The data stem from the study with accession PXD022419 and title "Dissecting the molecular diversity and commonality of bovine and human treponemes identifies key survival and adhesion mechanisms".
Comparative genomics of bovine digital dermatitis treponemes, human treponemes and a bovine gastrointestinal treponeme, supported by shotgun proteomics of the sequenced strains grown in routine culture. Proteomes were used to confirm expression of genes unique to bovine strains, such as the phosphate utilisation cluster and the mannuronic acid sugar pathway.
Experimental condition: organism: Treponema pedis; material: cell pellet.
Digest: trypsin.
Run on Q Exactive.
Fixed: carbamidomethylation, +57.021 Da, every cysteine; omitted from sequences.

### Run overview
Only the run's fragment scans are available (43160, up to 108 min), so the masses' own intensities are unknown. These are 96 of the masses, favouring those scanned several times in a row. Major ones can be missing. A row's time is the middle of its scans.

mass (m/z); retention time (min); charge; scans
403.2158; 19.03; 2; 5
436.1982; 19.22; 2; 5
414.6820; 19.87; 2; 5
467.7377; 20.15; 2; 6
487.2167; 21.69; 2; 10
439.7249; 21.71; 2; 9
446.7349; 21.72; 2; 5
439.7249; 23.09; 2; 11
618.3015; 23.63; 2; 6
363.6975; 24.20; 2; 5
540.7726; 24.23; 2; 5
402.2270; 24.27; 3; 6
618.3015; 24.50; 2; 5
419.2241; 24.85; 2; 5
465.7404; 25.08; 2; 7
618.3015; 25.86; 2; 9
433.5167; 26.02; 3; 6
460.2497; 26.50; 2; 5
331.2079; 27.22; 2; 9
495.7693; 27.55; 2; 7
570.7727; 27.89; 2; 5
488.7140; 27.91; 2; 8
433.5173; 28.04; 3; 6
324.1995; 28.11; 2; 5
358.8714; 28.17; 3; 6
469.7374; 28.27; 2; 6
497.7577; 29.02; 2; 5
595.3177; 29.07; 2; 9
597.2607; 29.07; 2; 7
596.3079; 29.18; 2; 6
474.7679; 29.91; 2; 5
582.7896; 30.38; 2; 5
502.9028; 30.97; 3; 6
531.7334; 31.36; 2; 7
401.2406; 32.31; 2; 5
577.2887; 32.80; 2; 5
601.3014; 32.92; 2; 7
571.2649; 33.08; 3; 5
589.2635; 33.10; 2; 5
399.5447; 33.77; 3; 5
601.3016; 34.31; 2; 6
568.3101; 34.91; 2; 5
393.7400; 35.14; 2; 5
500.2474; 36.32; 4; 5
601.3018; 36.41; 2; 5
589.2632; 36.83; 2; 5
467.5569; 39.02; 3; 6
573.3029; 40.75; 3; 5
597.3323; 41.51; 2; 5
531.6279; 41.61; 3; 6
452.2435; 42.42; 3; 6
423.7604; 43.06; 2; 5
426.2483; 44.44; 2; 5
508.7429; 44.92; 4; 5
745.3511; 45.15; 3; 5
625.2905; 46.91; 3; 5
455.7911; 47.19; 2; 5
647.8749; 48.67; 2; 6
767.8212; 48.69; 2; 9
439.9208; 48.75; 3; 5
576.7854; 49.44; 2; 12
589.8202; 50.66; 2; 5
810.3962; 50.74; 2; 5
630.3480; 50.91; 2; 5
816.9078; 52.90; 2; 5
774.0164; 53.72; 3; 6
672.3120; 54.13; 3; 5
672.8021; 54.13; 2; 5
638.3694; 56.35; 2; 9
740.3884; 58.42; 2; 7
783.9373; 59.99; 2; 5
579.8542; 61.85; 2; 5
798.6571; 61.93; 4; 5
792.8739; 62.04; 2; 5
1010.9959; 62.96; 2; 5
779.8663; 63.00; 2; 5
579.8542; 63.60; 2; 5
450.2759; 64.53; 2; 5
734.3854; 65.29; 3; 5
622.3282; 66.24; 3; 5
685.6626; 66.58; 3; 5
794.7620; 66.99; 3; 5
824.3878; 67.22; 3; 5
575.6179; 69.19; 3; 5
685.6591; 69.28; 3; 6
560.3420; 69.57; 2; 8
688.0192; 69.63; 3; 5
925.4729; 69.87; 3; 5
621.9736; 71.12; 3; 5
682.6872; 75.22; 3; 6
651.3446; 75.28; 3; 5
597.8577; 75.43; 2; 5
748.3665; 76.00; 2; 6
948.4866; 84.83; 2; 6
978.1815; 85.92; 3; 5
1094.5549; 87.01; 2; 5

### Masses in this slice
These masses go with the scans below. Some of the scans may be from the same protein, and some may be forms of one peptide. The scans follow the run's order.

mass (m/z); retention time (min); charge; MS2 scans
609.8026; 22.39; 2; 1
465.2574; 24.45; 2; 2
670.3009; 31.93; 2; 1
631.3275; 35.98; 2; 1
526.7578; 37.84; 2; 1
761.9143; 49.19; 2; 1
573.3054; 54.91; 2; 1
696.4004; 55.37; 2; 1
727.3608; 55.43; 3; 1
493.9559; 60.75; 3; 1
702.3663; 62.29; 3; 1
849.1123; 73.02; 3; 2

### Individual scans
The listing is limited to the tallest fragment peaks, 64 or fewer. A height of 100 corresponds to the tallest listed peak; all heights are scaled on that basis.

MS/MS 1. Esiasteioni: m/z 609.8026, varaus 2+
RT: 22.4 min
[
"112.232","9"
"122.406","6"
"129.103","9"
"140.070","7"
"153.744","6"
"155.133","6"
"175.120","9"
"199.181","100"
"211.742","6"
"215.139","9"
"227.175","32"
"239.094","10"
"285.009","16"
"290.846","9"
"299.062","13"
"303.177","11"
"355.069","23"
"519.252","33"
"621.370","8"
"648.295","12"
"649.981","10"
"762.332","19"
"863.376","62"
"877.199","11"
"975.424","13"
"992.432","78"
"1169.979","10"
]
Likeliest peptide: LLETNESEQR (firm, 99%)
Protein: HDOD domain-containing protein (TPE_2293, S5ZQ42, Treponema pedis)
Peak identities: 175.120 y1+ | 199.181 a2+ | 227.175 b2+ | 303.177 y2+ | 519.252 y4+ | 648.295 y5+ | 762.332 y6+ | 863.376 y7+ | 992.432 y8+

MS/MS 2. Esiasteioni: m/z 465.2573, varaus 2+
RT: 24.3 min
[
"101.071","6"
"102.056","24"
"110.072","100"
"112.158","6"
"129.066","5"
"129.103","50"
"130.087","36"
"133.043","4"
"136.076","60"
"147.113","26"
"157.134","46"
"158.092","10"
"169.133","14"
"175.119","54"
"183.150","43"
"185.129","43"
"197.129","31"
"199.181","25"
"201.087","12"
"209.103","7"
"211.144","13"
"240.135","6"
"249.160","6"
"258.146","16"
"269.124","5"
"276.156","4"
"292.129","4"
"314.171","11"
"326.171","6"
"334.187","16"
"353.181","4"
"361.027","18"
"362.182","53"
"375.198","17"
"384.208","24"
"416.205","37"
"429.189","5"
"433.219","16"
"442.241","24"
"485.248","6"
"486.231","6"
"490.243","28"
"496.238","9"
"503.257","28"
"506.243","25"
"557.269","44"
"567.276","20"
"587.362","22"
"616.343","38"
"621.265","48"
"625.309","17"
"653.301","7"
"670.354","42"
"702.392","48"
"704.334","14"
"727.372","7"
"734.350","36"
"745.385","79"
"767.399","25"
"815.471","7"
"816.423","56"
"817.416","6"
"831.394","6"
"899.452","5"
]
Likeliest peptide: LAEIQAER (firm, 99%)
Protein: HDOD domain-containing protein (TPE_2293, S5ZQ42, Treponema pedis)
Peak identities: 101.071 immonium Q | 102.056 immonium E | 157.134 a2+ | 158.092 y1-NH3+ | 175.119 y1+ | 185.129 b2+ | 314.171 b3+ | 375.198 y3+ | 485.248 y4-H2O+ | 486.231 y4-NH3+ | 503.257 y4+ | 616.343 y5+ | 727.372 y6-H2O+ | 745.385 y6+ | 816.423 y7+

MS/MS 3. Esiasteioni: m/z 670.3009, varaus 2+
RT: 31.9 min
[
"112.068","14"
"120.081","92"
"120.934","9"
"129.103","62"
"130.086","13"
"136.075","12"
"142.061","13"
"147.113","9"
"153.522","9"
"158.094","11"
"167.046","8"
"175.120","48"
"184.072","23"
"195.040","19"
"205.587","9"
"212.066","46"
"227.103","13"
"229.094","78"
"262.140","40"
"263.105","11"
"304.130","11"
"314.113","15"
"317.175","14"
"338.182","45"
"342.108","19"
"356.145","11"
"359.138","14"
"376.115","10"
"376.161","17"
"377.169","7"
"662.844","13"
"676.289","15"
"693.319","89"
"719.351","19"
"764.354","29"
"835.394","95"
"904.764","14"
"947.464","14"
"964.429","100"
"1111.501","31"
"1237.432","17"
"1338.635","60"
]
Likeliest peptide: NNFEAAPEEYR (firm, 99%)
Protein: HDOD domain-containing protein (TPE_2293, S5ZQ42, Treponema pedis)
Peak identities: 120.081 immonium F | 136.075 immonium Y | 158.094 y1-NH3+ | 175.120 y1+ | 212.066 b2-NH3+ | 227.103 int. PE | 229.094 b2+ | 338.182 y2+ | 356.145 int. PEE | 359.138 b3-NH3+ | 376.161 b3+ | 676.289 y5-NH3+ | 693.319 y5+ | 764.354 y6+ | 835.394 y7+ | 964.429 y8+ | 1111.501 y9+

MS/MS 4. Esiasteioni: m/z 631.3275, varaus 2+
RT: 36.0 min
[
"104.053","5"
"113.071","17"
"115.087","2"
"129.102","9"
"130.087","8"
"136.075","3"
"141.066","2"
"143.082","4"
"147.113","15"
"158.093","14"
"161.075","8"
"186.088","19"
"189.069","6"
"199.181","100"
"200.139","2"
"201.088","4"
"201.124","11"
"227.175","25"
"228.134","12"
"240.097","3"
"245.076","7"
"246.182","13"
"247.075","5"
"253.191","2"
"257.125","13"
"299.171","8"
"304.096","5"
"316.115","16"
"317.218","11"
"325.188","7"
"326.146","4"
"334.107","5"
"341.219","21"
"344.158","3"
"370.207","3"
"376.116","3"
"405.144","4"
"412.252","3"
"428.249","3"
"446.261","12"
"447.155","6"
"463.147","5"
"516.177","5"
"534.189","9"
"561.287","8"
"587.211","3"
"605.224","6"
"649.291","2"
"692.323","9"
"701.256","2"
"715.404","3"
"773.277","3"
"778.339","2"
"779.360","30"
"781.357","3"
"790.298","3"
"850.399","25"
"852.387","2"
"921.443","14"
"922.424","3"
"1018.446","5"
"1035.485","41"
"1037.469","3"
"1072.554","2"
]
Likeliest peptide: IINARYCSHK (good, 90%)
Protein: TIR domain-containing protein (SAMN04487977_101606, A0A1H9B819, Treponema bryantii)
Peak identities: 129.102 y1-H2O+ | 130.087 y1-NH3+ | 136.075 immonium Y | 147.113 y1+ | 158.093 int. NA-CO | 186.088 int. NA | 199.181 a2+ | 200.139 int. IN-CO | 227.175 b2+ | 228.134 int. IN | 299.171 int. INA | 341.219 b3+ | 412.252 b4+ | 850.399 y6+ | 921.443 y7+ | 1018.446 y8-NH3+ | 1035.485 y8+

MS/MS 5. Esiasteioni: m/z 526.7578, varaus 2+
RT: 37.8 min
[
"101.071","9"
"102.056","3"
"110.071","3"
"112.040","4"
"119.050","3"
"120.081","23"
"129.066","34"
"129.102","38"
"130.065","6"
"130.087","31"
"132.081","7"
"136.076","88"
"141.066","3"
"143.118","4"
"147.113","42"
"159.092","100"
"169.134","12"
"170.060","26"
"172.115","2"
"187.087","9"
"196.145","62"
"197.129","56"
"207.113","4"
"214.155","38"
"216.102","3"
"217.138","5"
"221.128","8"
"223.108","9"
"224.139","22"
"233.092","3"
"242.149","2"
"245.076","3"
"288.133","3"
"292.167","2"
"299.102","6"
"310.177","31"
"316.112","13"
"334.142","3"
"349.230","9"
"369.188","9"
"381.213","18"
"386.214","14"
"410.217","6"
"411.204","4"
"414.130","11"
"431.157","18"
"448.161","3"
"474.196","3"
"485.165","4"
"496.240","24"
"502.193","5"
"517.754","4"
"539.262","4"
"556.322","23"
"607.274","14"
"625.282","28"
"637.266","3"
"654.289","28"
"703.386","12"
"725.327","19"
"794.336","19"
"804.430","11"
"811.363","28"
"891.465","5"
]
Likeliest peptide: QIWEDAYK (firm, 99%)
Protein: HDOD domain-containing protein (TPE_2293, S5ZQ42, Treponema pedis)
Peak identities: 101.071 a1+ | 102.056 immonium E | 129.102 y1-H2O+ | 130.087 y1-NH3+ | 136.076 immonium Y | 147.113 y1+ | 159.092 immonium W | 214.155 a2+ | 224.139 b2-H2O+ | 242.149 b2+ | 245.076 int. ED | 292.167 y2-H2O+ | 310.177 y2+ | 316.112 int. EDA | 381.213 y3+ | 410.217 b3-H2O+ | 411.204 b3-NH3+ | 431.157 int. WED | 496.240 y4+ | 502.193 int. WEDA | 517.754 parent-H2O++ | 539.262 b4-H2O+ | 607.274 y5-H2O+ | 625.282 y5+ | 654.289 b5-H2O+ | 725.327 b6-H2O+ | 794.336 y6-NH3+ | 811.363 y6+

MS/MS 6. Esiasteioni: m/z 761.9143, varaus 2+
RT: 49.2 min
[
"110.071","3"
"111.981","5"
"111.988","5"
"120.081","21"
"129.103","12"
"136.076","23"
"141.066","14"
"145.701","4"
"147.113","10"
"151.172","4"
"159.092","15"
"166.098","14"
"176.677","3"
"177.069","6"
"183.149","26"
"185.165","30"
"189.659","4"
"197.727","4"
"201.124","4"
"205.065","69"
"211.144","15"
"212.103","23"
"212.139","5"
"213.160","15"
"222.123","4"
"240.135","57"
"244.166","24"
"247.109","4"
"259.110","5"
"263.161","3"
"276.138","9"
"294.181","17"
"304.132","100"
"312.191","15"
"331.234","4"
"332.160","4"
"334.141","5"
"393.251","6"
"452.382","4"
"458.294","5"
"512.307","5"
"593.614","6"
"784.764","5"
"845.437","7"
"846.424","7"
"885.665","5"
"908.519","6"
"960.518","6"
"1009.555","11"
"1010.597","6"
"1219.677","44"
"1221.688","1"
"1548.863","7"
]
Likeliest peptide: M(ox)GVPITVTSYTLPK (firm, 99%)
Protein: HDOD domain-containing protein (TPE_2293, S5ZQ42, Treponema pedis)
Peak identities: 129.103 y1-H2O+ | 136.076 immonium Y | 141.066 b2-CH4SO+ | 147.113 y1+ | 177.069 a2+ | 183.149 int. PI-CO | 201.124 int. TV | 205.065 b2+ | 211.144 int. PI | 240.135 b3-CH4SO+ | 244.166 y2+ | 276.138 a3+ | 294.181 int. PIT-H2O | 304.132 b3+ | 312.191 int. PIT | 458.294 y4+ | 512.307 int. PITVT | 908.519 y8+ | 1009.555 y9+ | 1219.677 y11+

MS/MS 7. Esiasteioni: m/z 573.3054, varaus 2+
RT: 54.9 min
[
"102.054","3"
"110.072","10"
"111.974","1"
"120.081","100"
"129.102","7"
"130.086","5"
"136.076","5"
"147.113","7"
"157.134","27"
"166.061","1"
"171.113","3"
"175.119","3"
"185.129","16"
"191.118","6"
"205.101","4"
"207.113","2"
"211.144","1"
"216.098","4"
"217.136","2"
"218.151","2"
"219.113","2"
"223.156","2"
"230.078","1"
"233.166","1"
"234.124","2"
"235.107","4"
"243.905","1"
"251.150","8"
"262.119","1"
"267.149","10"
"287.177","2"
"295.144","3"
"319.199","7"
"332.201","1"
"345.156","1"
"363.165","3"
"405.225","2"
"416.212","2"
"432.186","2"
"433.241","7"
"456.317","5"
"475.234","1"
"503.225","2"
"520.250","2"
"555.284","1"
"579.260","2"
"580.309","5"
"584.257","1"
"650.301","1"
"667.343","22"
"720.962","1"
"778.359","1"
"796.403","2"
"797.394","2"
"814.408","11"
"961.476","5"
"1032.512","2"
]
Likeliest peptide: LAFFSFNTAK (firm, 99%)
Protein: HDOD domain-containing protein (TPE_2293, S5ZQ42, Treponema pedis)
Peak identities: 120.081 immonium F | 129.102 y1-H2O+ | 130.086 y1-NH3+ | 147.113 y1+ | 157.134 a2+ | 185.129 b2+ | 191.118 int. AF-CO | 207.113 int. FS-CO | 216.098 int. NT | 218.151 y2+ | 219.113 int. AF | 234.124 int. FN-CO | 235.107 int. FS | 262.119 int. FN | 267.149 int. FF-CO | 295.144 int. FF | 319.199 y3+ | 332.201 b3+ | 345.156 int. FNT-H2O | 363.165 int. FNT | 416.212 y4-NH3+ | 433.241 y4+ | 580.309 y5+ | 667.343 y6+ | 796.403 y7-H2O+ | 797.394 y7-NH3+ | 814.408 y7+ | 961.476 y8+ | 1032.512 y9+

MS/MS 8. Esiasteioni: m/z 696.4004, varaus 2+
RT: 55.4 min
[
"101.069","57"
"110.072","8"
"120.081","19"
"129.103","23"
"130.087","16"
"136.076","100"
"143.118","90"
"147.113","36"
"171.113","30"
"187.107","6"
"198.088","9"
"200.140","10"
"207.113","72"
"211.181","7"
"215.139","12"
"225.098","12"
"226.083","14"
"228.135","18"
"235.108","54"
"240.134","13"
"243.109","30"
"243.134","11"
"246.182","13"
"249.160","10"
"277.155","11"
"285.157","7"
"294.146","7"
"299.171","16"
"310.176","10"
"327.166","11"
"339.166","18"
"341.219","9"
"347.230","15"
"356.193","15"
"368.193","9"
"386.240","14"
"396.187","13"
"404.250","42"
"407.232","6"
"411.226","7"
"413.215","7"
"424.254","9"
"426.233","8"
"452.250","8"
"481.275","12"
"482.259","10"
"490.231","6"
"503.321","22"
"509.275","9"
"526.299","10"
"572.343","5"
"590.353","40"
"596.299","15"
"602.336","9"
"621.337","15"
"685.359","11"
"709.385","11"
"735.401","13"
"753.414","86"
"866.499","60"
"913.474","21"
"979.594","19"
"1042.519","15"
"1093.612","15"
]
Likeliest peptide: GIQNLLYSVGTVK (firm, 99%)
Protein: HDOD domain-containing protein (TPE_2293, S5ZQ42, Treponema pedis)
Peak identities: 129.103 y1-H2O+ | 130.087 y1-NH3+ | 136.076 immonium Y | 143.118 a2+ | 147.113 y1+ | 171.113 b2+ | 187.107 int. SV | 200.140 int. NL-CO | 228.135 int. NL | 243.109 int. QN | 246.182 y2+ | 249.160 int. LY-CO | 277.155 int. LY | 299.171 b3+ | 341.219 int. NLL | 347.230 y3+ | 356.193 int. IQN | 386.240 y4-H2O+ | 396.187 b4-NH3+ | 404.250 y4+ | 413.215 b4+ | 503.321 y5+ | 509.275 b5-NH3+ | 526.299 b5+ | 572.343 y6-H2O+ | 590.353 y6+ | 602.336 y11-H2O++ | 735.401 y7-H2O+ | 753.414 y7+ | 866.499 y8+
Further peaks fit a co-eluting peptide: AYLEGFLNATYK (2+, m/z 695.36): 235.108 b2+ | 310.176 y2+ | 411.226 y3+ | 482.259 y4+ | 709.385 y6+ | 913.474 y8+ | 1042.519 y9+

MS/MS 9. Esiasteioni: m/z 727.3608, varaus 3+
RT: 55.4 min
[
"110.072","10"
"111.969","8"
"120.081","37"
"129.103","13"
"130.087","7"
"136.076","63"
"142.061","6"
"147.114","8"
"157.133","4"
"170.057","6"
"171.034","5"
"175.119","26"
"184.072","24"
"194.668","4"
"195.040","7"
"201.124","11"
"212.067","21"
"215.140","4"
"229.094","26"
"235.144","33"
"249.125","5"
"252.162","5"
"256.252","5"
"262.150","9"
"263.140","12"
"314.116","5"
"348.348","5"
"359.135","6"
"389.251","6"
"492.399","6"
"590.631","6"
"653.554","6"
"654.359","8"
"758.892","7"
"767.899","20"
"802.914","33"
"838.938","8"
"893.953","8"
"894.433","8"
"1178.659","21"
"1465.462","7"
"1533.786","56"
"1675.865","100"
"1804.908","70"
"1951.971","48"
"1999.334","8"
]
Against scan 3, this peptide measures about 840.47 Da heavier. The peaks in common include that scan's b2+ and y1+. Shifted by that mass: scan 3's y2+ to 1178.659 (y9+ here), y5+ to 1533.786 (y12+ here), y7+ to 1675.865 (y14+ here), y8+ to 1804.908 (y15+ here), y9+ to 1951.971 (y16+ here).
Likeliest peptide: NNFEAAPEEYRELVETIR (firm, 99%)
Protein: HDOD domain-containing protein (TPE_2293, S5ZQ42, Treponema pedis)
Peak identities: 120.081 immonium F | 136.076 immonium Y | 175.119 y1+ | 212.067 b2-NH3+ | 215.140 int. TI | 229.094 b2+ | 359.135 b3-NH3+ | 389.251 y3+ | 654.359 y10++ | 758.892 y12-NH3++ | 802.914 y13++ | 893.953 y15-H2O++ | 894.433 y15-NH3++ | 1178.659 y9+ | 1533.786 y12+ | 1675.865 y14+ | 1804.908 y15+ | 1951.971 y16+

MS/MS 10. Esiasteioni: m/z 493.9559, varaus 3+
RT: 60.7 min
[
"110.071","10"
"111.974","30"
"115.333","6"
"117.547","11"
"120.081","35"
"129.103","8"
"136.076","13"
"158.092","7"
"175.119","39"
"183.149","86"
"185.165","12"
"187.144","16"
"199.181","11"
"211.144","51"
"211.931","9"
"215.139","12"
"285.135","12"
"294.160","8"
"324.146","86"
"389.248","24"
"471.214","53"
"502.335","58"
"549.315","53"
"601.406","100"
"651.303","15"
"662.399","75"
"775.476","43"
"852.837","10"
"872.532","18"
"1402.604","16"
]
Likeliest peptide: WHFPTPIVITIR (firm, 99%)
Protein: HDOD domain-containing protein (TPE_2293, S5ZQ42, Treponema pedis)
Peak identities: 110.071 immonium H | 120.081 immonium F | 158.092 y1-NH3+ | 175.119 y1+ | 183.149 int. PI-CO | 187.144 int. IT-CO | 211.144 int. PI | 215.139 int. IT | 285.135 int. HF | 324.146 b2+ | 389.248 y3+ | 471.214 b3+ | 502.335 y4+ | 601.406 y5+ | 651.303 b5-H2O+

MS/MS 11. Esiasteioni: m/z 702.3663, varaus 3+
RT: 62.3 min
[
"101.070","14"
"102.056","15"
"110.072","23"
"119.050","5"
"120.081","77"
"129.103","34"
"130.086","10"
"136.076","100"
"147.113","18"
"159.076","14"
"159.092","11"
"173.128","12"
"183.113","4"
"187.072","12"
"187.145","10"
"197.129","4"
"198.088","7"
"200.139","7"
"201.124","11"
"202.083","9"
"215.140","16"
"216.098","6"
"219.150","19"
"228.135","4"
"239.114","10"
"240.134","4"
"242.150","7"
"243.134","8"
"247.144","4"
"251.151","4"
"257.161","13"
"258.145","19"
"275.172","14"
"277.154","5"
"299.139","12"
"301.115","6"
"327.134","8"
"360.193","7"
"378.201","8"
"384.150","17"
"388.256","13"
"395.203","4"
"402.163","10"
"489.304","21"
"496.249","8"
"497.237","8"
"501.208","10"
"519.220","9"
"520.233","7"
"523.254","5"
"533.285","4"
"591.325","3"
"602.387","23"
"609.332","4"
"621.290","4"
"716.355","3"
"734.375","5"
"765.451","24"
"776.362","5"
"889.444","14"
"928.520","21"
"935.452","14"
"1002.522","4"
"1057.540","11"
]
Likeliest peptide: FKEDTLSNLEYYLTLQK (firm, 99%)
Protein: HDOD domain-containing protein (TPE_2293, S5ZQ42, Treponema pedis)
Peak identities: 101.070 immonium Q | 102.056 immonium E | 120.081 immonium F | 129.103 y1-H2O+ | 130.086 y1-NH3+ | 136.076 immonium Y | 147.113 y1+ | 173.128 int. LS-CO | 183.113 int. LS-H2O | 187.145 int. TL-CO | 197.129 int. TL-H2O | 200.139 int. NL-CO | 201.124 int. LS | 202.083 int. SN | 215.140 int. TL | 228.135 int. NL | 242.150 int. LQ | 243.134 int. LE | 257.161 y2-H2O+ | 258.145 y2-NH3+ | 275.172 y2+ | 277.154 int. YL | 299.139 int. YY-CO | 327.134 int. YY | 360.193 int. YLT-H2O | 378.201 int. YLT | 388.256 y3+ | 489.304 y4+ | 602.387 y5+ | 621.290 b5+ | 716.355 b6-H2O+ | 734.375 b6+ | 765.451 y6+ | 928.520 y7+ | 935.452 b8+

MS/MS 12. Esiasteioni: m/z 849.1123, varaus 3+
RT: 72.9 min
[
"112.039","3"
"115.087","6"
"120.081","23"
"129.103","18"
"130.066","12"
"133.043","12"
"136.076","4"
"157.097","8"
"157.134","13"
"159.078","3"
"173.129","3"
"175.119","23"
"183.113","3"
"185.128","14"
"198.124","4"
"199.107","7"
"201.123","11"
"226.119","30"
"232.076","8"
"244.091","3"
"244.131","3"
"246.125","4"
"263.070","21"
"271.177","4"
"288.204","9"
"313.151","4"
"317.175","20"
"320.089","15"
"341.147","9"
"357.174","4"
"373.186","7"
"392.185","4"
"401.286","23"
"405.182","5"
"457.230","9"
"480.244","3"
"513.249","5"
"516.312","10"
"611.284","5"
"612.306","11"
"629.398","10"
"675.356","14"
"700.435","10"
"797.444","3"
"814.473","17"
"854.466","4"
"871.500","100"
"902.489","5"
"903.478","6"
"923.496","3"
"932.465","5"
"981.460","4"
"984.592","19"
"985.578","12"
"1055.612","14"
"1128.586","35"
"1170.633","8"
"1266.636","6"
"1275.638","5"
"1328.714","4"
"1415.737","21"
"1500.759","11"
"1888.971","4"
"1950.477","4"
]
Likeliest peptide: AIVEYINEIPQFPENIMQIQR (good, 90%)
Protein: HDOD domain-containing protein (TPE_2293, S5ZQ42, Treponema pedis)
Peak identities: 120.081 immonium F | 136.076 immonium Y | 157.134 a2+ | 175.119 y1+ | 185.128 b2+ | 341.147 int. PEN | 357.174 int. INE | 373.186 int. PQF | 675.356 y5+ | 902.489 y7+ | 932.465 b8+ | 1128.586 y9+ | 1275.638 y10+ | 1500.759 y12+
Further peaks fit a co-eluting peptide: GVSWTVVTACASGTDALGNALDIIR (3+, m/z 849.77): 157.097 b2+ | 244.131 b3+ | 288.204 y2+ | 401.286 y3+ | 516.312 y4+ | 629.398 y5+ | 700.435 y6+ | 814.473 y7+ | 871.500 y8+ | 1328.714 y13+

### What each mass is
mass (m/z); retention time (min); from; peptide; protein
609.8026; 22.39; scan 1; LLETNESEQR; HDOD domain-containing protein (S5ZQ42)
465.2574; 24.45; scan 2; LAEIQAER; HDOD domain-containing protein (S5ZQ42)
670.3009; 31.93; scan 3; NNFEAAPEEYR; HDOD domain-containing protein (S5ZQ42)
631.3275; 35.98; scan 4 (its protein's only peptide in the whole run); IINARYCSHK; TIR domain-containing protein (A0A1H9B819) (rests on one peptide)
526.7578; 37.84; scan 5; QIWEDAYK; HDOD domain-containing protein (S5ZQ42)
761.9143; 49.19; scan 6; M(ox)GVPITVTSYTLPK; HDOD domain-containing protein (S5ZQ42)
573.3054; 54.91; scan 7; LAFFSFNTAK; HDOD domain-containing protein (S5ZQ42)
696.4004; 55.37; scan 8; GIQNLLYSVGTVK; HDOD domain-containing protein (S5ZQ42)
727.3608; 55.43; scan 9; NNFEAAPEEYRELVETIR; HDOD domain-containing protein (S5ZQ42)
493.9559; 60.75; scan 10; WHFPTPIVITIR; HDOD domain-containing protein (S5ZQ42)
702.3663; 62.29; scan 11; FKEDTLSNLEYYLTLQK; HDOD domain-containing protein (S5ZQ42)
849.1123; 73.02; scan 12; AIVEYINEIPQFPENIMQIQR; HDOD domain-containing protein (S5ZQ42)

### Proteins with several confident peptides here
- Scans 1, 2, 3, 5, 6, 7, 8, 9, 10, 11 and 12: 11 peptides of HDOD domain-containing protein (TPE_2293, S5ZQ42, Treponema pedis). These scans cover residues 20-33, 100-116, 230-250, 305-345, 381-388, 415-426 and 429-446 of its 493 residues.